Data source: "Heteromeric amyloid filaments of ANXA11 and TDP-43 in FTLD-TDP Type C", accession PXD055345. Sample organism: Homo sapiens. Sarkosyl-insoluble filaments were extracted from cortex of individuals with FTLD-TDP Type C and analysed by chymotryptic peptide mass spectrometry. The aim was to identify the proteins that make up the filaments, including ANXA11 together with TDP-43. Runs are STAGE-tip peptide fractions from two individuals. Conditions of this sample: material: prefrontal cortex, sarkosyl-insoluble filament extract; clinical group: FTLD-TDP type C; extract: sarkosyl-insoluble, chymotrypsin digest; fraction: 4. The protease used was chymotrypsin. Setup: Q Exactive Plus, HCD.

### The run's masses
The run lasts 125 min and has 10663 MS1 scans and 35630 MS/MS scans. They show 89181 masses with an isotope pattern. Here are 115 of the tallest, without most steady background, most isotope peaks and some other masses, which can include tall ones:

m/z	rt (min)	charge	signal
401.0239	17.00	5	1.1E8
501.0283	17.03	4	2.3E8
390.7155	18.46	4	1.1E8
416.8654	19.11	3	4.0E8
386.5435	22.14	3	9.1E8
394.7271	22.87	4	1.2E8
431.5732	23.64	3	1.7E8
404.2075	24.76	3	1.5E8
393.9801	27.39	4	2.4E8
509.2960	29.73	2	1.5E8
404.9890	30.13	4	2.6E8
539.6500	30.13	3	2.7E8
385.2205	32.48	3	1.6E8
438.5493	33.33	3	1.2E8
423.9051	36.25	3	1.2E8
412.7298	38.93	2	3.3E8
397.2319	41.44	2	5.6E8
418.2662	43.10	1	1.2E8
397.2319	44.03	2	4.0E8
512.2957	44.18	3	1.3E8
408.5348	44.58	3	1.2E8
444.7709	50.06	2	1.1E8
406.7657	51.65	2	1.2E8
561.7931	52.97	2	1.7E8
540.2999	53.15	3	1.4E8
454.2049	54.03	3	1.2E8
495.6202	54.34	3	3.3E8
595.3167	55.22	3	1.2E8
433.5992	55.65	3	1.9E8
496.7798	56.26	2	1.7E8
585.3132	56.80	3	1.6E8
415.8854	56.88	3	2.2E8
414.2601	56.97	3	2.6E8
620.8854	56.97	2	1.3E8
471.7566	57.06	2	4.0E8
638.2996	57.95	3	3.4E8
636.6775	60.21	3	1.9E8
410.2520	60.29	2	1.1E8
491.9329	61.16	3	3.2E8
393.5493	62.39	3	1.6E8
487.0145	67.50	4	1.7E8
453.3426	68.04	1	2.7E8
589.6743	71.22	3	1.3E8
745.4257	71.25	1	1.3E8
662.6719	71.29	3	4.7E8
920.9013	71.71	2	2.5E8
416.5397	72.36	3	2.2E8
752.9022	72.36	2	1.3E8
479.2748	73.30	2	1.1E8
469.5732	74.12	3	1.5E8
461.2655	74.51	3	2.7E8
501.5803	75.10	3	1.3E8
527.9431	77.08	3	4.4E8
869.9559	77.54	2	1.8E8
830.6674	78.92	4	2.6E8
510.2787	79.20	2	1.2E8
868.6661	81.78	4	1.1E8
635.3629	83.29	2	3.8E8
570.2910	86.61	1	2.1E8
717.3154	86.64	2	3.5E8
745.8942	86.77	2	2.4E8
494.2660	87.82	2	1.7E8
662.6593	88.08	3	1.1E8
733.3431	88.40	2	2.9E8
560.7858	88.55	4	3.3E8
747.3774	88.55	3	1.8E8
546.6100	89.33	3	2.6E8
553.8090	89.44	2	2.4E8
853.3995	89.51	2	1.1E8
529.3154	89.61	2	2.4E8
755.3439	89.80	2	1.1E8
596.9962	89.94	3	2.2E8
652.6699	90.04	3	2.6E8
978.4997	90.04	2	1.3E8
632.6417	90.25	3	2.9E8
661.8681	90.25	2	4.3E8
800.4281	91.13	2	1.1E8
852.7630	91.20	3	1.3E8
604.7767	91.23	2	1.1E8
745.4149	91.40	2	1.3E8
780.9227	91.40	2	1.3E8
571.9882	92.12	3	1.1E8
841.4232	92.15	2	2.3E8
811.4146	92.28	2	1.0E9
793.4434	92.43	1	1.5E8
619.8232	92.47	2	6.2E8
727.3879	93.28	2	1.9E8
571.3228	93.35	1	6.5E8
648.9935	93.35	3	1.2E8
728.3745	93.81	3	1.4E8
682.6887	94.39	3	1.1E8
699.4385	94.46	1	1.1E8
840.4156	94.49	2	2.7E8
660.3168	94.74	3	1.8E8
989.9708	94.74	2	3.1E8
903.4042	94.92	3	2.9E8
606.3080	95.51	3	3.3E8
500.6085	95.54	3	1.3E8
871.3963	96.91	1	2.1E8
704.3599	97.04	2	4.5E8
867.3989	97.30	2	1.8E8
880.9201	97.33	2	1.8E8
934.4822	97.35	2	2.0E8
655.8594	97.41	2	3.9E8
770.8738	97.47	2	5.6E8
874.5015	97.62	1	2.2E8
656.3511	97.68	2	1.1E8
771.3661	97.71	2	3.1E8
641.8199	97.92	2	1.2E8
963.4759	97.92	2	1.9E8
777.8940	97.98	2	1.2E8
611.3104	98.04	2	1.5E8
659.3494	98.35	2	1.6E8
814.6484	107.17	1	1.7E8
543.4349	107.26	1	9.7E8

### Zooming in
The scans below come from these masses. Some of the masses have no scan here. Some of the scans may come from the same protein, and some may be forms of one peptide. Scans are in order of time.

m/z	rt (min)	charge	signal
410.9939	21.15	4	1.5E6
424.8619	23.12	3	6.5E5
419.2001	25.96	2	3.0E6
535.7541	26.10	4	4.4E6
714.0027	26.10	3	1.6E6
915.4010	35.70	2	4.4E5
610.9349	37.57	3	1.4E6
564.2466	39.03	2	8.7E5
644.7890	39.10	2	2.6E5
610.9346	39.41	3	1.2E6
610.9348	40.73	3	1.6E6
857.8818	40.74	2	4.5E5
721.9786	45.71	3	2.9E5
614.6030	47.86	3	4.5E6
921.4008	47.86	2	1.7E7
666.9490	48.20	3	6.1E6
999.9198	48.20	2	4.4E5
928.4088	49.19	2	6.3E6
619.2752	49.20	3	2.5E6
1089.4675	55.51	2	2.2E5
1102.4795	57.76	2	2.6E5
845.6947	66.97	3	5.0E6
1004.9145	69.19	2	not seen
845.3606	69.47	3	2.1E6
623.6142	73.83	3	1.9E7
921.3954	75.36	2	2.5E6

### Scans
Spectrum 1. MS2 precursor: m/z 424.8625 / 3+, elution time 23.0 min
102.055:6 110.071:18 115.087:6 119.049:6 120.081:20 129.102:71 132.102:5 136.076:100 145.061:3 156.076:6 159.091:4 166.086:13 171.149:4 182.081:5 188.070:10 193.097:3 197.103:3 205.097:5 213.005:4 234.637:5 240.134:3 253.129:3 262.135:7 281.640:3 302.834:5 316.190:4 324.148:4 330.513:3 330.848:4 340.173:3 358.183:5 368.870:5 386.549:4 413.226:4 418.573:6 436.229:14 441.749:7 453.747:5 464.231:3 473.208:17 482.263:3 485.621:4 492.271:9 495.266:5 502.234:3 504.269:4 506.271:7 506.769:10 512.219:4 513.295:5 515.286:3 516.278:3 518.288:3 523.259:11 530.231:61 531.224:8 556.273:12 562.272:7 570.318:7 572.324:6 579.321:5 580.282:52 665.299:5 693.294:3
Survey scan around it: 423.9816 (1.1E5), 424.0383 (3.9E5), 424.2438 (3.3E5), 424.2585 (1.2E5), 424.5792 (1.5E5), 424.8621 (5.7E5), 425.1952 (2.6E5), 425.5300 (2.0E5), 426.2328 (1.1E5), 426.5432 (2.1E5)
Labelled peaks:
  166.086 y1 +F
  436.229 y4 +GRG
  523.259 y5 +S
  262.135 y5^2+
  580.282 y6 +G
  358.183 b4
  473.208 b5 +D
  530.231 b6 +G
  693.294 b7 +Y
  205.097 y2-H2O
  253.129 y5-H2O^2+
  562.272 y6-H2O
  281.640 y6-H2O^2+
  197.103 b2-NH3
  340.173 b4-H2O
  512.219 b6-H2O
  502.234 a6
  665.299 a7
  145.061 internal GS
  120.081 imm(F)
  136.076 imm(Y)
Peptide: RGGSDGYGSGRGF
Reliability: 99%
Protein: Heterogeneous nuclear ribonucleoproteins A2/B1 (HNRNPA2B1, P22626)

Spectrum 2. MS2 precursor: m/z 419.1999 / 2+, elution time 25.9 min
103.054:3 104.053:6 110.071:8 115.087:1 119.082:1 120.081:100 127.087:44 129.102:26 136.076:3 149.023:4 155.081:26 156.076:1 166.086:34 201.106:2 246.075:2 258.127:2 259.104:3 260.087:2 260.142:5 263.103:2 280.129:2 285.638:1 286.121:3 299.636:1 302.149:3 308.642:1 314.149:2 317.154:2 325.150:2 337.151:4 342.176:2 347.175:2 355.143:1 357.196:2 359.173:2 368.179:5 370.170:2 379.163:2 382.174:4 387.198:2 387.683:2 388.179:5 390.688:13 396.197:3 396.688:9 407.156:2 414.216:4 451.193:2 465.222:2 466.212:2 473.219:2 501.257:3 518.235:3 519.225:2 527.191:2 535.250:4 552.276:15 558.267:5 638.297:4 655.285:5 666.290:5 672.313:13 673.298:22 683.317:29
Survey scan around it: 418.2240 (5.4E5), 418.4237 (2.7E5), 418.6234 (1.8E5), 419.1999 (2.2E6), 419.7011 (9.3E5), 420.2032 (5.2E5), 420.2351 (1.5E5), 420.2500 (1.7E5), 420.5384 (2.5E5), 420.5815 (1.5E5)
Labelled peaks:
  166.086 y1 +F
  280.129 y2 +N
  337.151 y3 +G
  552.276 y5 +KS
  683.317 y6 +M
  390.688 y7^2+ +P
  155.081 b2 +GP
  286.121 b3 +M
  414.216 b4 +K
  558.267 b6 +SG
  672.313 b7 +N
  263.103 y2-NH3
  407.156 y4-NH3
  535.250 y5-NH3
  666.290 y6-NH3
  382.174 y7-NH3^2+
  655.285 b7-NH3
  127.087 a2
  258.127 a3
  259.104 internal SGN
  260.142 internal MK
  347.175 internal MKS
  357.196 internal PMK
  387.198 internal KSGN
  104.053 imm(M)
  120.081 imm(F)
Peptide: GPMKSGNF
Reliability: 99%
Protein: Heterogeneous nuclear ribonucleoproteins A2/B1 (HNRNPA2B1, P22626)

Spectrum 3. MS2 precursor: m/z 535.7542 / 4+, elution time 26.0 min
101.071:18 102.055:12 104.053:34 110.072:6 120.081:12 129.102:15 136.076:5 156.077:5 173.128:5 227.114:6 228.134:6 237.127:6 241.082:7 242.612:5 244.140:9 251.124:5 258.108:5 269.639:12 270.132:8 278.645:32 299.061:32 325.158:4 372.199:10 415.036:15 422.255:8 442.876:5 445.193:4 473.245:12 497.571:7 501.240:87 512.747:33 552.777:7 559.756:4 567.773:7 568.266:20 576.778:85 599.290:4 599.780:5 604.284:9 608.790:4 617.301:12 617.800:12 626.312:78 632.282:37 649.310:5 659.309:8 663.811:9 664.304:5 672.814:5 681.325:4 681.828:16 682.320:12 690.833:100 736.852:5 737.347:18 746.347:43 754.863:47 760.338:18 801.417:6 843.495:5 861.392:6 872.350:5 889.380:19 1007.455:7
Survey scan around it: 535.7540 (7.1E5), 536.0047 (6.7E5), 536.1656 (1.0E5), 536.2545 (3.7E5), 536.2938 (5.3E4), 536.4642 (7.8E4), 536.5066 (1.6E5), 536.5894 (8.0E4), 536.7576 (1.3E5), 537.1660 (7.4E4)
Labelled peaks:
  512.747 y10^2+
  576.778 y11^2+ +Q
  626.312 y12^2+ +V
  690.833 y13^2+ +E
  754.863 y14^2+ +Q
  244.140 b2 +SR
  372.199 b3 +Q
  501.240 b4 +E
  251.124 b4^2+
  632.282 b5 +M
  760.338 b6 +Q
  889.380 b7 +E
  445.193 b7^2+
  1007.455 y10-NH3
  567.773 y11-H2O^2+
  568.266 y11-NH3^2+
  617.301 y12-H2O^2+
  617.800 y12-NH3^2+
  681.828 y13-H2O^2+
  682.320 y13-NH3^2+
  746.347 y14-NH3^2+
  227.114 b2-NH3
  242.612 b4-NH3^2+
  872.350 b7-NH3
  473.245 a4
  604.284 a5
  861.392 a7
  228.134 internal VQ
  258.108 internal QE
  101.071 imm(Q)
  102.055 imm(E)
  104.053 imm(M)
  120.081 imm(F)
Peptide: SRQEMQEVQSSRSGRGGNF
Reliability: 90%
Protein: Heterogeneous nuclear ribonucleoproteins A2/B1 (HNRNPA2B1, P22626)

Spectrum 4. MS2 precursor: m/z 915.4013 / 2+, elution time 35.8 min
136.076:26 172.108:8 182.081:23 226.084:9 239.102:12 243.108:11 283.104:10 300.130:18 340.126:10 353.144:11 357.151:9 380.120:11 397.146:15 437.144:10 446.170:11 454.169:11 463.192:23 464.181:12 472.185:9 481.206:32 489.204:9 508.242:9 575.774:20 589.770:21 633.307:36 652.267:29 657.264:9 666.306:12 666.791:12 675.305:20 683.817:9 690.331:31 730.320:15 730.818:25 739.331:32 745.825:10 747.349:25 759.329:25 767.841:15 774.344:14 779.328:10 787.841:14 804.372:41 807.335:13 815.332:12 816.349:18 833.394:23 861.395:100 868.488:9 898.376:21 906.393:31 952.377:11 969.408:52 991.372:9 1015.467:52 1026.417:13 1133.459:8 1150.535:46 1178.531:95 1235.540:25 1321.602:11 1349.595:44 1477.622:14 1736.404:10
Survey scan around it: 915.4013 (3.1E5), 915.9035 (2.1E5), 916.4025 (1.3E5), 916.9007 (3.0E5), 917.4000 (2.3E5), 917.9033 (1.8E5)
Labelled peaks:
  182.081 y1 +Y
  239.102 y2 +G
  353.144 y4 +GG
  481.206 y5 +Q
  652.267 y7 +GN
  815.332 y8 +Y
  969.408 y10 +PG
  1026.417 y11 +G
  633.307 b7
  690.331 b8 +G
  747.349 b9 +G
  804.372 b10 +G
  861.395 b11 +G
  1015.467 b13 +PG
  508.242 b13^2+
  1178.531 b14 +Y
  589.770 b14^2+
  1235.540 b15 +G
  1349.595 b16 +N
  675.305 b16^2+
  739.331 b17^2+ +Q
  767.841 b18^2+ +G
  464.181 y5-NH3
  952.377 y10-NH3
  730.320 b9-NH3
  666.791 b16-NH3^2+
  730.818 b17-NH3^2+
  759.329 b18-NH3^2+
  787.841 b19-NH3^2+
  816.349 b20-NH3^2+
  1150.535 a14
  1321.602 a16
  906.393 precursor-H2O^2+
  243.108 internal NQ
  300.130 internal GNQ
  357.151 internal GNQG
  463.192 internal YGNQ
  136.076 imm(Y)
Peptide: GGGR(+28.03)GGYGGGGPGYGNQGGGY
Reliability: 80%
Not ruled out: something unlisted 20%
Protein: Heterogeneous nuclear ribonucleoproteins A2/B1 (HNRNPA2B1, P22626), if the peptide is right

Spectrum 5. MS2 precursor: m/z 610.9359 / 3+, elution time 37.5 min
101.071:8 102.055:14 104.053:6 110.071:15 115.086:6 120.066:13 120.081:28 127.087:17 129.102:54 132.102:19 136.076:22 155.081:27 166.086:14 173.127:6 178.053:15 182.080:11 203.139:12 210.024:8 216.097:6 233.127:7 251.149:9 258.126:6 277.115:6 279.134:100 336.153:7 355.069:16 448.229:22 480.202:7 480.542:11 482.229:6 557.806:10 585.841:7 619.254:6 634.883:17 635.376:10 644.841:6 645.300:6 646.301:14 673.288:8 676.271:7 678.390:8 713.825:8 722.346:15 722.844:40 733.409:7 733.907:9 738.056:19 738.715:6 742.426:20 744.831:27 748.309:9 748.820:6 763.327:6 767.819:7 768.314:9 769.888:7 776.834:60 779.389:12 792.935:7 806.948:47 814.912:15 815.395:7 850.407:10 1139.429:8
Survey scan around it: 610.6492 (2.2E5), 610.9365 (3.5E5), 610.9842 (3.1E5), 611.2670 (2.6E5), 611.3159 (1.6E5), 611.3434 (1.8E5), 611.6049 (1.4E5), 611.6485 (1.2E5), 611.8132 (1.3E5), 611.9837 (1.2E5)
Labelled peaks:
  182.080 y1 +Y
  279.134 y2 +P
  336.153 y3 +G
  155.081 b2 +GP
  673.288 b7
  646.301 b13^2+
  776.834 b16^2+ +M(+15.99)GG
  767.819 b16-H2O^2+
  768.314 b16-NH3^2+
  127.087 a2
  258.126 a3
  645.300 a7
  104.053 imm(M)
  120.081 imm(F)
  136.076 imm(Y)
Peptide: GPMKSGN(+0.98)FGGSRNM(+15.99)GGPY
Reliability: 70%
Not ruled out: GPMKSGNFGGSRN(+0.98)M(+15.99)GGPY 10%; something unlisted 20%
Protein: Heterogeneous nuclear ribonucleoproteins A2/B1 (HNRNPA2B1, P22626)

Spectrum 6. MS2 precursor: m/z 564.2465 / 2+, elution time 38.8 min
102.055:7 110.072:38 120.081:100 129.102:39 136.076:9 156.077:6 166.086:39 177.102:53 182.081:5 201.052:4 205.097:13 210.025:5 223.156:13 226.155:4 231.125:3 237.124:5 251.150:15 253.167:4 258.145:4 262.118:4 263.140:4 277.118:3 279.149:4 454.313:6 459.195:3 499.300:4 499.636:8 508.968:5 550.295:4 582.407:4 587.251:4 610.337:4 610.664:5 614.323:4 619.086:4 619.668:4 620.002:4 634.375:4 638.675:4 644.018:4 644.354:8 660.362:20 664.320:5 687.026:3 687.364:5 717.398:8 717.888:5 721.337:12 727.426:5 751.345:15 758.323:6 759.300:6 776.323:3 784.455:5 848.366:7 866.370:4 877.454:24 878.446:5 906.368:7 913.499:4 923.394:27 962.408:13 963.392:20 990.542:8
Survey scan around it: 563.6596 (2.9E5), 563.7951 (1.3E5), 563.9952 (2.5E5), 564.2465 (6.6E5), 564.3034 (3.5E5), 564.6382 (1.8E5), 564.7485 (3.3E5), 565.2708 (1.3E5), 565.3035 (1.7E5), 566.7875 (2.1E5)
Labelled peaks:
  166.086 y1 +F
  664.320 y7
  751.345 y8 +S
  866.370 y9 +D
  923.394 y10 +G
  205.097 b2 +GF
  262.118 b3 +G
  848.366 b10
  962.408 b11 +N
  906.368 y10-NH3
  177.102 a2
  120.081 imm(F)
Peptide: GFGDSRGGGGNF
Reliability: 99%
Protein: Heterogeneous nuclear ribonucleoproteins A2/B1 (HNRNPA2B1, P22626)

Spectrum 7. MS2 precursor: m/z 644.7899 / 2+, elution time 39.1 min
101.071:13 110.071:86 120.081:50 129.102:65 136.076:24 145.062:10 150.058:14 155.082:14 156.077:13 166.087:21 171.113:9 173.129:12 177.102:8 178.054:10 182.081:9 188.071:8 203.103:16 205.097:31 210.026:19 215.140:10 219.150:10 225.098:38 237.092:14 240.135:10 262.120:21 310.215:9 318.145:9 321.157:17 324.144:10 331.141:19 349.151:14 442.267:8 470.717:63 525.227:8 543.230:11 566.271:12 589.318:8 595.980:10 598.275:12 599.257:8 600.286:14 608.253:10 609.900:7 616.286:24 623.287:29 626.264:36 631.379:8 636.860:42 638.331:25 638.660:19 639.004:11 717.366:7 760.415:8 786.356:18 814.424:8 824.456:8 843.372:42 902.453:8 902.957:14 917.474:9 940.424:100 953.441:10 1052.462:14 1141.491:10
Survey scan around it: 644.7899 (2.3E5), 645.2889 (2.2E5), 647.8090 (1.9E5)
Labelled peaks:
  182.081 y1 +Y
  566.271 y6
  623.287 y7 +G
  786.356 y8 +Y
  843.372 y9 +G
  940.424 y10 +P
  470.717 y10^2+
  1141.491 y13 +GGS
  205.097 b2 +FG
  262.120 b3 +G
  349.151 b4 +S
  331.141 b4-H2O
  177.102 a2
  321.157 a4
  318.145 internal PGY
  120.081 imm(F)
  136.076 imm(Y)
Peptide: FGGSPGYGGGRGGY
Reliability: 99%
Protein: Heterogeneous nuclear ribonucleoproteins A2/B1 (HNRNPA2B1, P22626)

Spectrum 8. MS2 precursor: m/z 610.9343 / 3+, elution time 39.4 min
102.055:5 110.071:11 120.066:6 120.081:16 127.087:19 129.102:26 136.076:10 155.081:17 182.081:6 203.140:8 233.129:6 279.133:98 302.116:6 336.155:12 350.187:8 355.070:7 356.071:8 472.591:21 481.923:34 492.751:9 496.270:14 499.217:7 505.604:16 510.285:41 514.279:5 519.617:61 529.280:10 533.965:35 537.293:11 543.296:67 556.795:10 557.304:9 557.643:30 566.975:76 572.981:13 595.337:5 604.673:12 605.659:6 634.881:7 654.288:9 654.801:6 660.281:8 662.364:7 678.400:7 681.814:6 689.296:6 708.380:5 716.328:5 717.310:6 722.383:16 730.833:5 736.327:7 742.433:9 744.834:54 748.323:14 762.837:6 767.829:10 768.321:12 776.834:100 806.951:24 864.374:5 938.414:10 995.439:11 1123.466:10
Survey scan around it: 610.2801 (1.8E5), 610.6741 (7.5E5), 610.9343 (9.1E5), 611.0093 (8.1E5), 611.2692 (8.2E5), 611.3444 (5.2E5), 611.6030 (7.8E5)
Labelled peaks:
  182.081 y1 +Y
  279.133 y2 +P
  336.155 y3 +G
  938.414 y9
  995.439 y10 +G
  155.081 b2 +GP
  302.116 b3 +M(+15.99)
  689.296 b7
  654.288 b13^2+
  748.323 b15^2+ +MG
  776.834 b16^2+ +G
  864.374 y8-NH3
  767.829 b16-H2O^2+
  768.321 b16-NH3^2+
  127.087 a2
  120.081 imm(F)
  136.076 imm(Y)
Peptide: GPM(+15.99)KSGN(+0.98)FGGSRNMGGPY
Reliability: 95%
Protein: Heterogeneous nuclear ribonucleoproteins A2/B1 (HNRNPA2B1, P22626)

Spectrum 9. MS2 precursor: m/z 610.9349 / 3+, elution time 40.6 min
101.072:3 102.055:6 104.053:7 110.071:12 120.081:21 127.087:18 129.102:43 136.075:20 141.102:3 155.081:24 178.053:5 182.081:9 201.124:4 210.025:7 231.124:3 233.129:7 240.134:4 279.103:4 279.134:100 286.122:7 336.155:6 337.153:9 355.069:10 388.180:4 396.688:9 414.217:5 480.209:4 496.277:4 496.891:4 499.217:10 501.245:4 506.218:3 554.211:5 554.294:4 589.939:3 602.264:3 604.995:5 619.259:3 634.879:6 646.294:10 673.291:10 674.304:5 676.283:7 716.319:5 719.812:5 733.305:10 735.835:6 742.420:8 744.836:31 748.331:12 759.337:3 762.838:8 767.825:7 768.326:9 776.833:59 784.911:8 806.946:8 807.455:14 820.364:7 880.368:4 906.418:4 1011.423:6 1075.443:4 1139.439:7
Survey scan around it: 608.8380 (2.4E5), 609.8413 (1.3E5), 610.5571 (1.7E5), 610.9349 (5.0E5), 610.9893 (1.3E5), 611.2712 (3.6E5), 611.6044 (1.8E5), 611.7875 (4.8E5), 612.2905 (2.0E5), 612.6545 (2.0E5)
Same precursor as scan 8. A modification may sit on another residue here, which would move the fragments between the two sites. Shared peaks include scan 8's b2, b16^2+, y1, y2 and y3.
Labelled peaks:
  182.081 y1 +Y
  279.134 y2 +P
  336.155 y3 +G
  1011.423 y10
  506.218 y10^2+
  155.081 b2 +GP
  286.122 b3 +M
  414.217 b4 +K
  501.245 b5 +S
  673.291 b7 +GN(+0.98)
  337.153 b7^2+
  820.364 b8 +F
  646.294 b13^2+
  719.812 b14^2+ +M(+15.99)
  776.833 b16^2+ +GG
  880.368 y8-NH3
  767.825 b16-H2O^2+
  768.326 b16-NH3^2+
  127.087 a2
  388.180 internal KSGN(+0.98)
  104.053 imm(M)
  120.081 imm(F)
  136.075 imm(Y)
Peptide: GPMKSGN(+0.98)FGGSRNM(+15.99)GGPY
Reliability: 95%
Protein: Heterogeneous nuclear ribonucleoproteins A2/B1 (HNRNPA2B1, P22626)

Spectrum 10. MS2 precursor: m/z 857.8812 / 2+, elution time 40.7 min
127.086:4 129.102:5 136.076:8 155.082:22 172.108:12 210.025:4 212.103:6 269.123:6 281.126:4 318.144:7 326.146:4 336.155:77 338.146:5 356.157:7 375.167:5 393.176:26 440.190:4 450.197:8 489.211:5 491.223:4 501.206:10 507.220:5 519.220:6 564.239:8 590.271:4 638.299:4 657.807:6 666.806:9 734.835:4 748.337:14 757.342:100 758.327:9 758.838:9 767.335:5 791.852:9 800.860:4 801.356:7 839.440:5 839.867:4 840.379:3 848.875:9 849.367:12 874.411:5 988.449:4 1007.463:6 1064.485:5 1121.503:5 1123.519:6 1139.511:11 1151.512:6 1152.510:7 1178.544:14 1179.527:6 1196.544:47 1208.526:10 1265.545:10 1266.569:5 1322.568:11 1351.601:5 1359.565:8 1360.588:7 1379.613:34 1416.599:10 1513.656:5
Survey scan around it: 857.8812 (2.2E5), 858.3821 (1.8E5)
Labelled peaks:
  336.155 y3 +PGY
  393.176 y4 +G
  450.197 y5 +G
  507.220 y6 +G
  564.239 y7 +G
  1139.511 y13
  1196.544 y14 +G
  1513.656 y17 +PGY
  757.342 y17^2+
  800.860 y18^2+ +S
  356.157 b5
  519.220 b6 +Y
  874.411 b10
  988.449 b12 +GG
  1151.512 b13 +Y
  1208.526 b14 +G
  1265.545 b15 +G
  1322.568 b16 +G
  1379.613 b17 +G
  767.335 b19^2+ +PG
  318.144 y3-H2O
  375.167 y4-H2O
  1179.527 y14-NH3
  590.271 y14-NH3^2+
  791.852 y18-H2O^2+
  281.126 b4-H2O
  338.146 b5-H2O
  501.206 b6-H2O
  758.327 b19-H2O^2+
  758.838 b19-NH3^2+
  491.223 a6
  1123.519 a13
  1351.601 a17
  848.875 precursor-H2O^2+
  849.367 precursor-NH3^2+
  127.086 internal PG-CO
  155.082 internal PG
  212.103 internal GGP
  269.123 internal GGGP
  489.211 internal PGYGGG
  136.076 imm(Y)
  801.356 y18^2+ isotope
  1152.510 b13 isotope
Peptide: GGSPGYGGGR(+28.03)GGYGGGGPGY
Reliability: 85%
Not ruled out: something unlisted 15%
Protein: Heterogeneous nuclear ribonucleoproteins A2/B1 (HNRNPA2B1, P22626)

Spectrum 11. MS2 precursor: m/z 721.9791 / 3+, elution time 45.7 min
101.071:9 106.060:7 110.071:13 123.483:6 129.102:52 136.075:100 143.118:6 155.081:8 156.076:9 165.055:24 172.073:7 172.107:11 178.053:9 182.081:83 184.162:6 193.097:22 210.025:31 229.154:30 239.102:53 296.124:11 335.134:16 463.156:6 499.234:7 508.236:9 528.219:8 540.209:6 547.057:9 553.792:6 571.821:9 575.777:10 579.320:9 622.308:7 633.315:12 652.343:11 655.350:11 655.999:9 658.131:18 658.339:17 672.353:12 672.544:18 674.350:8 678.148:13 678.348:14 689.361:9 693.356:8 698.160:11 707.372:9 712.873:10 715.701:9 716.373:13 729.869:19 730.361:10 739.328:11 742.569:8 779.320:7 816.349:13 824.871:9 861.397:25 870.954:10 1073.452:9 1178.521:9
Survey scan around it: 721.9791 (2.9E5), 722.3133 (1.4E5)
Labelled peaks:
  182.081 y1 +Y
  239.102 y2 +G
  296.124 y3 +G
  172.073 b3 +GGG
  633.315 b7
  861.397 b11
  508.236 b13^2+ +PG
  1178.521 b14 +Y
  739.328 b17^2+ +GNQ
  824.871 b20^2+ +GGG
  335.134 y4-H2O
  499.234 b13-H2O^2+
  816.349 b20-NH3^2+
  101.071 imm(Q)
  136.075 imm(Y)
Peptide: GGGR(+28.03)GGYGGGGPGYGNQGGGYGGGY
Reliability: 35%
Not ruled out: something unlisted 65%
Protein: Heterogeneous nuclear ribonucleoproteins A2/B1 (HNRNPA2B1, P22626), if the peptide is right

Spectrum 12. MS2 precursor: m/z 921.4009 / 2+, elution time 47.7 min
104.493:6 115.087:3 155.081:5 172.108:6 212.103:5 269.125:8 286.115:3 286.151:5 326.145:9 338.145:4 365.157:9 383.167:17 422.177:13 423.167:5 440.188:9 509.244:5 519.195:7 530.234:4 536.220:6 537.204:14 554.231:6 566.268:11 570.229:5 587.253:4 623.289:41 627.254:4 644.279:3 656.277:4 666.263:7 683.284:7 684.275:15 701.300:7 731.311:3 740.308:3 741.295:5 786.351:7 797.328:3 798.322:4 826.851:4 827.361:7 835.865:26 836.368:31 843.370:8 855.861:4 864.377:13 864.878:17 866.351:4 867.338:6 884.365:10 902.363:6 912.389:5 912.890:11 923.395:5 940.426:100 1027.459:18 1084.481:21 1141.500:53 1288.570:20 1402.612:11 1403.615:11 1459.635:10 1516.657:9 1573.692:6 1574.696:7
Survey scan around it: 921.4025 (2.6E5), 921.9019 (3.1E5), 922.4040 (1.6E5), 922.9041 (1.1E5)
Relative to scan 7, the neutral mass is about 553.22 Da heavier. Recurring here: scan 7's y6, y7, y8, y9, y10 and y13.
Labelled peaks:
  509.244 y5
  566.268 y6 +G
  623.289 y7 +G
  786.351 y8 +Y
  843.370 y9 +G
  940.426 y10 +P
  1027.459 y11 +S
  1084.481 y12 +G
  1141.500 y13 +G
  1288.570 y14 +F
  1402.612 y15 +N
  1459.635 y16 +G
  1516.657 y17 +G
  835.865 y19^2+ +PG
  864.377 y20^2+ +G
  269.125 b4
  326.145 b5 +G
  383.167 b6 +G
  440.188 b7 +G
  554.231 b8 +N
  701.300 b9 +F
  923.395 y10-NH3
  827.361 y19-NH3^2+
  855.861 y20-NH3^2+
  365.157 b6-H2O
  422.177 b7-H2O
  536.220 b8-H2O
  537.204 b8-NH3
  683.284 b9-H2O
  684.275 b9-NH3
  740.308 b10-H2O
  741.295 b10-NH3
  797.328 b11-H2O
  798.322 b11-NH3
  884.365 b12-H2O
  912.389 precursor-H2O^2+
  912.890 precursor-NH3^2+
  155.081 internal GP
  212.103 internal GGP
  286.115 internal GGGN
  530.234 internal PGGGNF
  836.368 y19^2+ isotope
  864.878 y20^2+ isotope
  1403.615 y15 isotope
Peptide: GGGPGGGNFGGSPGYGGGRGGY
Reliability: 99%
Protein: Heterogeneous nuclear ribonucleoproteins A2/B1 (HNRNPA2B1, P22626)

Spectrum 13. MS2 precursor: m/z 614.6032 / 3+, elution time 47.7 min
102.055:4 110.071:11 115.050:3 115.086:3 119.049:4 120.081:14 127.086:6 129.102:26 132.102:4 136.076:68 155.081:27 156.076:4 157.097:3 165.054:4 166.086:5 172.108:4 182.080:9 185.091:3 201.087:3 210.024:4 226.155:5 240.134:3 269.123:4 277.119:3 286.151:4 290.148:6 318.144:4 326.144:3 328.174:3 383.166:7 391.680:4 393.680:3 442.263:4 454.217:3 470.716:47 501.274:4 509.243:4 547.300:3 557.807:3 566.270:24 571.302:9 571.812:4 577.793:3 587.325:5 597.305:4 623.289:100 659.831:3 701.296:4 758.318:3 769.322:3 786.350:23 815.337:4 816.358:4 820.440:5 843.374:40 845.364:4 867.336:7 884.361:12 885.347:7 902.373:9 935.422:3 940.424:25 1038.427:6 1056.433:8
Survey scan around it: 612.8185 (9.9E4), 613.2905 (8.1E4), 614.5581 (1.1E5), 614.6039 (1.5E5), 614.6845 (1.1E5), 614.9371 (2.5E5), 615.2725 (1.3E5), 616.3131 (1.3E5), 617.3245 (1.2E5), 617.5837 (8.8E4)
The same neutral mass as scan 12, at another charge and at about the same time. Recurring here: scan 12's b6, b9, y5, y6, y7, y8, y9 and y10.
Labelled peaks:
  182.080 y1 +Y
  509.243 y5
  566.270 y6 +G
  623.289 y7 +G
  786.350 y8 +Y
  393.680 y8^2+
  843.374 y9 +G
  940.424 y10 +P
  470.716 y10^2+
  115.050 b2 +GG
  269.123 b4 +GP
  326.144 b5 +G
  383.166 b6 +G
  701.296 b9 +GNF
  758.318 b10 +G
  815.337 b11 +G
  902.373 b12 +S
  1056.433 b14 +PG
  769.322 y8-NH3
  884.361 b12-H2O
  885.347 b12-NH3
  1038.427 b14-H2O
  127.086 internal GP-CO
  155.081 internal GP
  157.097 internal SP-CO
  185.091 internal SP
  318.144 internal PGY
  328.174 internal GGGR
  120.081 imm(F)
  136.076 imm(Y)
Peptide: GGGPGGGNFGGSPGYGGGRGGY
Reliability: 99%
Protein: Heterogeneous nuclear ribonucleoproteins A2/B1 (HNRNPA2B1, P22626)

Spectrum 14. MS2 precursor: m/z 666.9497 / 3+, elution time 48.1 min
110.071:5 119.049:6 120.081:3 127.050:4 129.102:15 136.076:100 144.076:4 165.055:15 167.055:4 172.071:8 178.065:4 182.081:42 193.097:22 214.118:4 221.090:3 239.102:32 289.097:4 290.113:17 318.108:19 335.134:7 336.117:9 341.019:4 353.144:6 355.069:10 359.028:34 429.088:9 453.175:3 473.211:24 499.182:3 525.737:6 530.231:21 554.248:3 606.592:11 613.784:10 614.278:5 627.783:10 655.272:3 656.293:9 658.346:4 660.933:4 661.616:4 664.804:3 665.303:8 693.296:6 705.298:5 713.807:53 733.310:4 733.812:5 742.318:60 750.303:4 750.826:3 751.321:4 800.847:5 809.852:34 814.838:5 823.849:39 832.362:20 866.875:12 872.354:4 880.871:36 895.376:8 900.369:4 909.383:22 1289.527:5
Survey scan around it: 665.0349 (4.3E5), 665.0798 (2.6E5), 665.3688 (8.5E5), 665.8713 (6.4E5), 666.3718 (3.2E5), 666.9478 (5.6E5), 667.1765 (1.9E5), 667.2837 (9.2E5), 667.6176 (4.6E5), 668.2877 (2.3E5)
Against scan 1, this peptide measures about 726.26 Da heavier. Shared peaks include scan 1's b5, b6 and b7.
Labelled peaks:
  182.081 y1 +Y
  239.102 y2 +G
  353.144 y3 +N
  473.211 b5
  530.231 b6 +G
  693.296 b7 +Y
  525.737 b11^2+
  554.248 b12^2+ +G
  627.783 b13^2+ +F
  656.293 b14^2+ +G
  713.807 b15^2+ +D
  742.318 b16^2+ +G
  823.849 b17^2+ +Y
  880.871 b18^2+ +N
  909.383 b19^2+ +G
  221.090 y2-H2O
  335.134 y3-H2O
  336.117 y3-NH3
  499.182 y4-NH3
  1289.527 y13-NH3
  705.298 b15-NH3^2+
  733.310 b16-H2O^2+
  733.812 b16-NH3^2+
  814.838 b17-H2O^2+
  872.354 b18-NH3^2+
  900.369 b19-H2O^2+
  665.303 a7
  144.076 internal NG-CO
  172.071 internal NG
  120.081 imm(F)
  136.076 imm(Y)
Peptide: RGGSDGYGSGRGFGDGYNGY
Reliability: 99%
Protein: Heterogeneous nuclear ribonucleoproteins A2/B1 (HNRNPA2B1, P22626)

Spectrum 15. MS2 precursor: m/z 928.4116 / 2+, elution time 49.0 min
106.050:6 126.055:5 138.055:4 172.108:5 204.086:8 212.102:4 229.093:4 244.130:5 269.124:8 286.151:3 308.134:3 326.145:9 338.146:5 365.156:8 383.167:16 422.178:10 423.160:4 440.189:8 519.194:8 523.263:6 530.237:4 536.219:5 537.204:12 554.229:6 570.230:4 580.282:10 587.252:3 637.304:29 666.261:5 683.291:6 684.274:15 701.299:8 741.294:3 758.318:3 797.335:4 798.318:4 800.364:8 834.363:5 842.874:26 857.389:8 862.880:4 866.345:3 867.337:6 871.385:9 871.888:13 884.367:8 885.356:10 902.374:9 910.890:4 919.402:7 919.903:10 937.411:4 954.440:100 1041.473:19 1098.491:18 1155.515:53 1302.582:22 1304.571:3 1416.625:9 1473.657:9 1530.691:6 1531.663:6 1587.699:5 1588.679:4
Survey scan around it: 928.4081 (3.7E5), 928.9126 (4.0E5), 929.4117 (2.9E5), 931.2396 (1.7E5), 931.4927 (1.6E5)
Against scan 13, the neutral mass is about 14.02 Da heavier. Shared peaks include scan 13's b4, b5, b6, b9, b10 and b12. Moved by the same mass: scan 13's y5 to 523.263, y6 to 580.282, y7 to 637.304, y8 to 800.364, y9 to 857.389.
Labelled peaks:
  523.263 y5
  580.282 y6 +G
  637.304 y7 +G
  800.364 y8 +Y
  857.389 y9 +G
  954.440 y10 +P
  1041.473 y11 +S
  1098.491 y12 +G
  1155.515 y13 +G
  1302.582 y14 +F
  1416.625 y15 +N
  1473.657 y16 +G
  1587.699 y18 +GG
  842.874 y19^2+ +P
  871.385 y20^2+ +G
  269.124 b4
  326.145 b5 +G
  383.167 b6 +G
  440.189 b7 +G
  554.229 b8 +N
  701.299 b9 +F
  758.318 b10 +G
  902.374 b12 +GS
  937.411 y10-NH3
  834.363 y19-NH3^2+
  862.880 y20-NH3^2+
  308.134 b5-H2O
  365.156 b6-H2O
  422.178 b7-H2O
  536.219 b8-H2O
  537.204 b8-NH3
  683.291 b9-H2O
  684.274 b9-NH3
  741.294 b10-NH3
  797.335 b11-H2O
  798.318 b11-NH3
  884.367 b12-H2O
  919.402 precursor-H2O^2+
  212.102 internal GGP
  229.093 internal GGN
  530.237 internal PGGGNF
  871.888 y20^2+ isotope
  919.903 precursor-H2O^2+ isotope
Peptide: GGGPGGGNFGGSPGYGGGR(+14.02)GGY
Reliability: 85%
Not ruled out: something unlisted 15%
Protein: Heterogeneous nuclear ribonucleoproteins A2/B1 (HNRNPA2B1, P22626)

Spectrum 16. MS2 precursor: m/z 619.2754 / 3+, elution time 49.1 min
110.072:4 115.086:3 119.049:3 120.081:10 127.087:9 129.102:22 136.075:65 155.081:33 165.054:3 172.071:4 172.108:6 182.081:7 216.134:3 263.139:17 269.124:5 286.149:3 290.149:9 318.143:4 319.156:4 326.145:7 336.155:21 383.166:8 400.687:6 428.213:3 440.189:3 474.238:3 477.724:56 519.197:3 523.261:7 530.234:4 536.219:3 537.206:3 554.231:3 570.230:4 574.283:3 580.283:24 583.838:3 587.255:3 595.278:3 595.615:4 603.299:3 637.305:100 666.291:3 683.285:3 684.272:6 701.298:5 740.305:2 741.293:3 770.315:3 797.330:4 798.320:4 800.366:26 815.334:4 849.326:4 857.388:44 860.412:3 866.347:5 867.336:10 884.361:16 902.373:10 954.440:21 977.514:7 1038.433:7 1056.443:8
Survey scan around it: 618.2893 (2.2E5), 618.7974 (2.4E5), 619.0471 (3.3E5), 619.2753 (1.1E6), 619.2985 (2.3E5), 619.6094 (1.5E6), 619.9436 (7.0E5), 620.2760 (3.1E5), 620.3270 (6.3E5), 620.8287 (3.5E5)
Same neutral mass as scan 15, at another charge and at about the same time. Recurring here: that scan's b9, b12, y5, y6, y7, y8, y9 and y10.
Labelled peaks:
  182.081 y1 +Y
  523.261 y5
  580.283 y6 +G
  637.305 y7 +G
  319.156 y7^2+
  800.366 y8 +Y
  400.687 y8^2+
  857.388 y9 +G
  954.440 y10 +P
  477.724 y10^2+
  172.071 b3 +GGG
  269.124 b4 +P
  326.145 b5 +G
  383.166 b6 +G
  440.189 b7 +G
  554.231 b8 +N
  701.298 b9 +F
  815.334 b11 +GG
  902.373 b12 +S
  1056.443 b14 +PG
  536.219 b8-H2O
  537.206 b8-NH3
  683.285 b9-H2O
  684.272 b9-NH3
  740.305 b10-H2O
  741.293 b10-NH3
  797.330 b11-H2O
  798.320 b11-NH3
  884.361 b12-H2O
  1038.433 b14-H2O
  127.087 internal GP-CO
  155.081 internal GP
  318.143 internal PGY
  530.234 internal PGGGNF
  120.081 imm(F)
  136.075 imm(Y)
Peptide: GGGPGGGNFGGSPGYGGGR(+14.02)GGY
Reliability: 85%
Not ruled out: something unlisted 15%
Protein: Heterogeneous nuclear ribonucleoproteins A2/B1 (HNRNPA2B1, P22626)

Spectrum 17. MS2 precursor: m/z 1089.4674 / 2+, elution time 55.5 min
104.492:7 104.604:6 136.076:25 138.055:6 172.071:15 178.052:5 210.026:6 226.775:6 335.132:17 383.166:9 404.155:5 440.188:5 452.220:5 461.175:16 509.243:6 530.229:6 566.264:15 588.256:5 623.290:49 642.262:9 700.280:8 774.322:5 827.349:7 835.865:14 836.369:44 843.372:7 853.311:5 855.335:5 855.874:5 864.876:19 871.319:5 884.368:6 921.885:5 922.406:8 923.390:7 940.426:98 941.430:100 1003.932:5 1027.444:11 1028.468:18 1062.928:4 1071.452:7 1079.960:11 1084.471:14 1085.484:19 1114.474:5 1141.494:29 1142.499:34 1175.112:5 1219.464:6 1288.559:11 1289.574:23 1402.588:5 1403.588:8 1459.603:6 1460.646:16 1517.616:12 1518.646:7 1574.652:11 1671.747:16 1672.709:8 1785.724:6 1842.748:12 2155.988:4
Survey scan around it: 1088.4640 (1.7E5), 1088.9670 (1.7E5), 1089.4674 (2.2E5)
Labelled peaks:
  452.220 y4
  509.243 y5 +G
  566.264 y6 +G
  623.290 y7 +G
  843.372 y9 +GY
  940.426 y10 +P
  1027.444 y11 +S
  1084.471 y12 +G
  1141.494 y13 +G
  1288.559 y14 +F
  1403.588 y15 +N(+0.98)
  1460.646 y16 +G
  1517.616 y17 +G
  1574.652 y18 +G
  1671.747 y19 +P
  836.369 y19^2+
  864.876 y20^2+ +G
  1785.724 y21 +G
  1842.748 y22 +G
  921.885 y22^2+
  172.071 b2 +NG
  335.132 b3 +Y
  774.322 b10
  923.390 y10-NH3
  827.349 y19-H2O^2+
  855.874 y20-H2O^2+
  884.368 y21-H2O^2+
  642.262 b8-H2O
  700.280 b9-NH3
  871.319 b11-H2O
  1219.464 b15-H2O
  1079.960 precursor-H2O^2+
  136.076 imm(Y)
  941.430 y10 isotope
  1142.499 y13 isotope
Peptide: NGYGGGPGGGN(+0.98)FGGSPGYGGGRGGY as its M+1 isotope
Reliability: 45%
Not ruled out: NGYGGGPGGGNFGGSPGYGGGRGGY as its M+2 isotope 45%
Protein: Heterogeneous nuclear ribonucleoproteins A2/B1 (HNRNPA2B1, P22626)

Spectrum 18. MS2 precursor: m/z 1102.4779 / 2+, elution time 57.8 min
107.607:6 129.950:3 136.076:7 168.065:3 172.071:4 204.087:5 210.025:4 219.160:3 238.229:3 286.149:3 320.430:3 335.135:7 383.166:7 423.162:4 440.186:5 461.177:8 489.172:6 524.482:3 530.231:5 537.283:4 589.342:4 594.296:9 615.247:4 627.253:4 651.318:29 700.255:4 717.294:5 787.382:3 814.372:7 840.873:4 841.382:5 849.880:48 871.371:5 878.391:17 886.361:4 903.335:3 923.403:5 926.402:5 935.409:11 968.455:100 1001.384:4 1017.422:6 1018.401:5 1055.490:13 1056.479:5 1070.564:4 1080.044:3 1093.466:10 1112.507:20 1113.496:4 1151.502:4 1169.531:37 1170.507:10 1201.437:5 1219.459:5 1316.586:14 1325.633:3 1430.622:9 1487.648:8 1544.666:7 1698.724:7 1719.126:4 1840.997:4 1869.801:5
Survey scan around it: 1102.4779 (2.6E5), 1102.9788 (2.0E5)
Labelled peaks:
  537.283 y5
  594.296 y6 +G
  651.318 y7 +G
  814.372 y8 +Y
  968.455 y10 +PG
  1055.490 y11 +S
  1112.507 y12 +G
  1169.531 y13 +G
  1316.586 y14 +F
  1430.622 y15 +N
  1487.648 y16 +G
  1544.666 y17 +G
  1698.724 y19 +PG
  849.880 y19^2+
  878.391 y20^2+ +G
  1869.801 y22 +GG
  935.409 y22^2+
  172.071 b2 +NG
  335.135 b3 +Y
  717.294 b9
  1151.502 y13-H2O
  840.873 y19-H2O^2+
  841.382 y19-NH3^2+
  926.402 y22-H2O^2+
  489.172 b6-NH3
  700.255 b9-NH3
  1017.422 b12-H2O
  1018.401 b12-NH3
  1219.459 b15-NH3
  1093.466 precursor-H2O^2+
  383.166 internal PGGGN
  530.231 internal PGGGNF
  136.076 imm(Y)
Peptide: NGYGGGPGGGNFGGSPGYGGGR(+28.03)GGY
Reliability: 80%
Not ruled out: something unlisted 20%
Protein: Heterogeneous nuclear ribonucleoproteins A2/B1 (HNRNPA2B1, P22626), if the peptide is right

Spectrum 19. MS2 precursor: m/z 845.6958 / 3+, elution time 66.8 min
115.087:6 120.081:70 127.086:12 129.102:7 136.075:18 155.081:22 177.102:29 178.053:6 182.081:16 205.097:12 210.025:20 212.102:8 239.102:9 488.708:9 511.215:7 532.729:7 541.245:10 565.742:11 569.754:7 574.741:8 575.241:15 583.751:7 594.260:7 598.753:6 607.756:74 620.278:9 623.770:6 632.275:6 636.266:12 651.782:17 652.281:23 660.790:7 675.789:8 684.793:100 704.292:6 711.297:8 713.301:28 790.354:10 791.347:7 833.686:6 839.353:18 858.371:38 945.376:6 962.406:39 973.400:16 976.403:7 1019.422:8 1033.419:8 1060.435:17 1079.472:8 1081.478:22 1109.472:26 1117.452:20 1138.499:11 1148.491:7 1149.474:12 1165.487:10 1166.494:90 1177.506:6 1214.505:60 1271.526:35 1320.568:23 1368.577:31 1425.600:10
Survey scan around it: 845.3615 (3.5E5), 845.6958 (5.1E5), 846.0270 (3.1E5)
Labelled peaks:
  182.081 y1 +Y
  239.102 y2 +G
  711.297 y7
  858.371 y8 +F
  973.400 y9 +N(+0.98)
  1060.435 y10 +S
  1117.452 y11 +G
  1214.505 y12 +P
  607.756 y12^2+
  1271.526 y13 +G
  636.266 y13^2+
  1368.577 y14 +P
  684.793 y14^2+
  1425.600 y15 +G
  713.301 y15^2+
  1079.472 y23^2+
  1165.487 y25^2+ +GD
  205.097 b2 +GF
  620.278 b6
  791.347 b9 +GGG
  962.406 b11 +GN
  1109.472 b12 +F
  1166.494 b13 +G
  583.751 b13^2+
  632.275 b14^2+ +P
  1320.568 b15 +G
  660.790 b15^2+
  1148.491 b25^2+
  598.753 y12-H2O^2+
  675.789 y14-H2O^2+
  704.292 y15-H2O^2+
  945.376 b11-NH3
  1149.474 b13-NH3
  574.741 b13-H2O^2+
  575.241 b13-NH3^2+
  623.770 b14-NH3^2+
  651.782 b15-H2O^2+
  652.281 b15-NH3^2+
  177.102 a2
  1081.478 a12
  1138.499 a13
  839.353 precursor-H2O^3+
  127.086 internal GP-CO
  155.081 internal GP
  212.102 internal GPG
  511.215 internal PGPGSN(+0.98)
  120.081 imm(F)
  136.075 imm(Y)
Peptide: GFGDSRGGGGNFGPGPGSN(+0.98)FRGGSDGY as its M+1 isotope
Reliability: 90%
Protein: Heterogeneous nuclear ribonucleoproteins A2/B1 (HNRNPA2B1, P22626)

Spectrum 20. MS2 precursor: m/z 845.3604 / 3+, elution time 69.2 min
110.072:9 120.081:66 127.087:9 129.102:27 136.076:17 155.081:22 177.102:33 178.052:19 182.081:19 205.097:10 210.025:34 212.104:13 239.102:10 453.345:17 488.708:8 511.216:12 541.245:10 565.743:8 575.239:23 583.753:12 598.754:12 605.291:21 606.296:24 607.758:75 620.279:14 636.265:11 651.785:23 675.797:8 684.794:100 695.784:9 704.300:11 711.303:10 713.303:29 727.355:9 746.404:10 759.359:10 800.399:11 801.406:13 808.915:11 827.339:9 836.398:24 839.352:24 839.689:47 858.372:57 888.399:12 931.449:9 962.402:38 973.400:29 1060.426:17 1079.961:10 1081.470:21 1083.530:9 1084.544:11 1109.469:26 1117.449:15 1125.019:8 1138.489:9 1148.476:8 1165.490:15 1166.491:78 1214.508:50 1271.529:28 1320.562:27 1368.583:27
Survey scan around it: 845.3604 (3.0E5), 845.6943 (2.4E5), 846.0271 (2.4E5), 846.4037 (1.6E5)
Labelled peaks:
  182.081 y1 +Y
  239.102 y2 +G
  711.303 y7
  858.372 y8 +F
  973.400 y9 +N(+0.98)
  1060.426 y10 +S
  1117.449 y11 +G
  1214.508 y12 +P
  607.758 y12^2+
  1271.529 y13 +G
  636.265 y13^2+
  1368.583 y14 +P
  684.794 y14^2+
  713.303 y15^2+ +G
  1165.490 y25^2+
  205.097 b2 +GF
  620.279 b6
  962.402 b11
  1109.469 b12 +F
  1166.491 b13 +G
  583.753 b13^2+
  1320.562 b15 +PG
  1148.476 b25^2+
  598.754 y12-H2O^2+
  675.797 y14-H2O^2+
  704.300 y15-H2O^2+
  575.239 b13-NH3^2+
  651.785 b15-H2O^2+
  177.102 a2
  839.352 precursor-H2O^3+
  839.689 precursor-NH3^3+
  127.087 internal GP-CO
  155.081 internal GP
  212.104 internal GPG
  511.216 internal PGPGSN(+0.98)
  120.081 imm(F)
  136.076 imm(Y)
Peptide: GFGDSRGGGGNFGPGPGSN(+0.98)FRGGSDGY
Reliability: 99%
Protein: Heterogeneous nuclear ribonucleoproteins A2/B1 (HNRNPA2B1, P22626)

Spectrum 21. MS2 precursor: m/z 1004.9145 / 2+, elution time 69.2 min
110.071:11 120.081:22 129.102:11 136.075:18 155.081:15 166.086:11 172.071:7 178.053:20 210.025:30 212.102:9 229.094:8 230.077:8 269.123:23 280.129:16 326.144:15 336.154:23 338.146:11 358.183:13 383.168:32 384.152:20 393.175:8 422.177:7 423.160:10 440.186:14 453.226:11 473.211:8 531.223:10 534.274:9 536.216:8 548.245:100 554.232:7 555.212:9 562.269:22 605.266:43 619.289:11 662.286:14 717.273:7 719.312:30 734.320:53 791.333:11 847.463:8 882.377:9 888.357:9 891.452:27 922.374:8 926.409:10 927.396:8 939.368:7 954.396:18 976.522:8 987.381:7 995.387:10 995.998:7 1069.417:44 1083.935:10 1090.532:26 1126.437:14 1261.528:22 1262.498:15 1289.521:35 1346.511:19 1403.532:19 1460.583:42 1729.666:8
Labelled peaks:
  166.086 y1 +F
  280.129 y2 +N
  548.245 y6
  605.266 y7 +G
  662.286 y8 +G
  719.312 y9 +G
  882.377 y10 +Y
  358.183 b4
  562.269 b6 +GF
  619.289 b7 +G
  734.320 b8 +D
  791.333 b9 +G
  954.396 b10 +Y
  1069.417 b11 +N(+0.98)
  1126.437 b12 +G
  1289.521 b13 +Y
  1460.583 b16 +GGG
  531.223 y6-NH3
  922.374 y11-NH3
  555.212 b12-NH3^2+
  534.274 a6
  926.409 a10
  1261.528 a13
  155.081 internal GP
  172.071 internal GN
  212.102 internal GGP
  229.094 internal GGN
  230.077 internal GDG
  269.123 internal GGGP
  383.168 internal PGGGN
  120.081 imm(F)
  136.075 imm(Y)
Peptide: GSGRGFGDGYN(+0.98)GYGGGPGGGNF as its M+1 isotope
Reliability: 90%
Protein: Heterogeneous nuclear ribonucleoproteins A2/B1 (HNRNPA2B1, P22626)

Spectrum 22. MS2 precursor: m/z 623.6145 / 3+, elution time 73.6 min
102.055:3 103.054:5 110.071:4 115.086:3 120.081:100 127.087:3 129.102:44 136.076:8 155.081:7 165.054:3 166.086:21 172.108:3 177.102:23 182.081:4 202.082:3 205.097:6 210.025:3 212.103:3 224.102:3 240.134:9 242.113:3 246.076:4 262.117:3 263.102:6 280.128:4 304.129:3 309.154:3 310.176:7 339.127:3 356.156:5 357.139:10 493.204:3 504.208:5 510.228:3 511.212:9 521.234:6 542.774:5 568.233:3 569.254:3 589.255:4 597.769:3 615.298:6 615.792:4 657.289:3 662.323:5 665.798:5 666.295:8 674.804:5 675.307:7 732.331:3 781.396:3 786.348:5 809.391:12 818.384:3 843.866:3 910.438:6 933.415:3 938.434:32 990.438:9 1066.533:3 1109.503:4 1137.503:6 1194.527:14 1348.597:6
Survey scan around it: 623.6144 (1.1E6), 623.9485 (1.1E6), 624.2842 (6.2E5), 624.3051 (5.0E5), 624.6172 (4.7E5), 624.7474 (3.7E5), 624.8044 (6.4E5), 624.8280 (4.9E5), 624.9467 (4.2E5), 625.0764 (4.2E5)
Labelled peaks:
  166.086 y1 +F
  280.128 y2 +N
  521.234 y5 +PGS
  675.307 y7 +PG
  732.331 y8 +G
  205.097 b2 +GF
  262.117 b3 +G
  990.438 b11
  1137.503 b12 +F
  569.254 b12^2+
  1194.527 b13 +G
  597.769 b13^2+
  1348.597 b15 +PG
  674.804 b15^2+
  263.102 y2-NH3
  504.208 y5-NH3
  589.255 b13-NH3^2+
  665.798 b15-H2O^2+
  666.295 b15-NH3^2+
  786.348 b18-H2O^2+
  843.866 b19-NH3^2+
  177.102 a2
  1109.503 a12
  127.087 internal GP-CO
  155.081 internal GP
  202.082 internal SN
  212.103 internal GPG
  224.102 internal PGS-H2O
  242.113 internal PGS
  309.154 internal GPGP
  356.156 internal PGSN
  510.228 internal PGPGSN
  120.081 imm(F)
Peptide: GFGDSR(+28.03)GGGGNFGPGPGSNF
Reliability: 35%
Not ruled out: something unlisted 65%
Protein: Heterogeneous nuclear ribonucleoproteins A2/B1 (HNRNPA2B1, P22626), if the peptide is right

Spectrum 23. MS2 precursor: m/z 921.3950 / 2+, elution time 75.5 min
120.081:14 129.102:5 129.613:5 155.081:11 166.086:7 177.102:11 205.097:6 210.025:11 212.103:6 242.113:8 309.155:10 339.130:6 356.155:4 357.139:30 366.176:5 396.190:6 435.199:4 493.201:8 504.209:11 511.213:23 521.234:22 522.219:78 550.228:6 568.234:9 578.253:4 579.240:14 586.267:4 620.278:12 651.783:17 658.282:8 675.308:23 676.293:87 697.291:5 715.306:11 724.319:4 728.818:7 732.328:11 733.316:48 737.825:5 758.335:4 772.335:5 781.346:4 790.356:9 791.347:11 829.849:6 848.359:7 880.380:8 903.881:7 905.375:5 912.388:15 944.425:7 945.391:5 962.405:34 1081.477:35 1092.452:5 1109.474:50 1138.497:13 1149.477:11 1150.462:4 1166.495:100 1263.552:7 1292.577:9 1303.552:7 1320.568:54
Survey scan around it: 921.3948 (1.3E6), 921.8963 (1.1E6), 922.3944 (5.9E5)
Compared with scan 20, the neutral mass is about 692.28 Da lighter. Recurring here: that scan's b2, b6, b11, b12, b13 and b15. Moved by the same mass: that scan's y8 to 166.086 (y1 here), y12 to 522.219 (y5 here), y13 to 579.240 (y6 here), y14 to 676.293 (y7 here).
Labelled peaks:
  166.086 y1 +F
  522.219 y5
  579.240 y6 +G
  676.293 y7 +P
  733.316 y8 +G
  880.380 y9 +F
  205.097 b2 +GF
  620.278 b6
  791.347 b9 +GGG
  848.359 b10 +G
  962.405 b11 +N
  1109.474 b12 +F
  1166.495 b13 +G
  1263.552 b14 +P
  1320.568 b15 +G
  737.825 b17^2+ +PG
  781.346 b18^2+ +S
  504.209 y5-H2O
  658.282 y7-H2O
  715.306 y8-H2O
  724.319 y16-H2O^2+
  1092.452 b12-NH3
  1149.477 b13-NH3
  1303.552 b15-NH3
  651.783 b15-H2O^2+
  728.818 b17-H2O^2+
  772.335 b18-H2O^2+
  829.849 b19-H2O^2+
  177.102 a2
  1081.477 a12
  1138.497 a13
  1292.577 a15
  912.388 precursor-H2O^2+
  155.081 internal GP
  212.103 internal GPG
  242.113 internal PGS
  309.155 internal GPGP
  357.139 internal PGSN(+0.98)
  396.190 internal PGPGS
  511.213 internal PGPGSN(+0.98)
  120.081 imm(F)
Peptide: GFGDSRGGGGNFGPGPGSN(+0.98)F
Reliability: 98%
Protein: Heterogeneous nuclear ribonucleoproteins A2/B1 (HNRNPA2B1, P22626)

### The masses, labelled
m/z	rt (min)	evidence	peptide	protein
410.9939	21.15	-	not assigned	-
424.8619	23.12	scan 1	RGGSDGYGSGRGF	HNRNPA2B1
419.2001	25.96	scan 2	GPMKSGNF	HNRNPA2B1
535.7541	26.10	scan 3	SRQEMQEVQSSRSGRGGNF	HNRNPA2B1
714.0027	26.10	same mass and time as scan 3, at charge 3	SRQEMQEVQSSRSGRGGNF	HNRNPA2B1
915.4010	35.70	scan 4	GGGR(+28.03)GGYGGGGPGYGNQGGGY (uncertain)	HNRNPA2B1, if the peptide is right
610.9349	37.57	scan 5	GPMKSGN(+0.98)FGGSRNM(+15.99)GGPY (site uncertain)	HNRNPA2B1
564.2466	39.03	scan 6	GFGDSRGGGGNF	HNRNPA2B1
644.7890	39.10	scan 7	FGGSPGYGGGRGGY	HNRNPA2B1
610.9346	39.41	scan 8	GPM(+15.99)KSGN(+0.98)FGGSRNMGGPY	HNRNPA2B1
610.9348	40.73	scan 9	GPMKSGN(+0.98)FGGSRNM(+15.99)GGPY	HNRNPA2B1
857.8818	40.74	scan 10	GGSPGYGGGR(+28.03)GGYGGGGPGY	HNRNPA2B1
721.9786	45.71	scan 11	GGGR(+28.03)GGYGGGGPGYGNQGGGYGGGY (only a guess)	HNRNPA2B1, if the peptide is right
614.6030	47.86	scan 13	GGGPGGGNFGGSPGYGGGRGGY	HNRNPA2B1
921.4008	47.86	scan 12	GGGPGGGNFGGSPGYGGGRGGY	HNRNPA2B1
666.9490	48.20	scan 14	RGGSDGYGSGRGFGDGYNGY	HNRNPA2B1
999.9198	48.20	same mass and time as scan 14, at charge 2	RGGSDGYGSGRGFGDGYNGY	HNRNPA2B1
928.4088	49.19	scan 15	GGGPGGGNFGGSPGYGGGR(+14.02)GGY	HNRNPA2B1
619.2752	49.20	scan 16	GGGPGGGNFGGSPGYGGGR(+14.02)GGY	HNRNPA2B1
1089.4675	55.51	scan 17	NGYGGGPGGGN(+0.98)FGGSPGYGGGRGGY as its M+1 isotope (uncertain)	HNRNPA2B1
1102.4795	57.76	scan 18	NGYGGGPGGGNFGGSPGYGGGR(+28.03)GGY (uncertain)	HNRNPA2B1, if the peptide is right
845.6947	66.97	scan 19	GFGDSRGGGGNFGPGPGSN(+0.98)FRGGSDGY as its M+1 isotope	HNRNPA2B1
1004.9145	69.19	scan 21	GSGRGFGDGYN(+0.98)GYGGGPGGGNF as its M+1 isotope	HNRNPA2B1
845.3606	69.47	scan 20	GFGDSRGGGGNFGPGPGSN(+0.98)FRGGSDGY	HNRNPA2B1
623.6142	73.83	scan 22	GFGDSR(+28.03)GGGGNFGPGPGSNF (only a guess)	HNRNPA2B1, if the peptide is right
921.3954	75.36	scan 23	GFGDSRGGGGNFGPGPGSN(+0.98)F	HNRNPA2B1

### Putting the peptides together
- Scans 1, 2, 3, 5, 6, 7, 8, 9, 10, 12, 13, 14, 15, 16, 17, 19, 20, 21 and 23: 13 peptides of Heterogeneous nuclear ribonucleoproteins A2/B1 (HNRNPA2B1, P22626). These scans cover residues 189-276 and 314-331 of its 353 residues. Scans 4, 11, 18 and 22 may belong here too.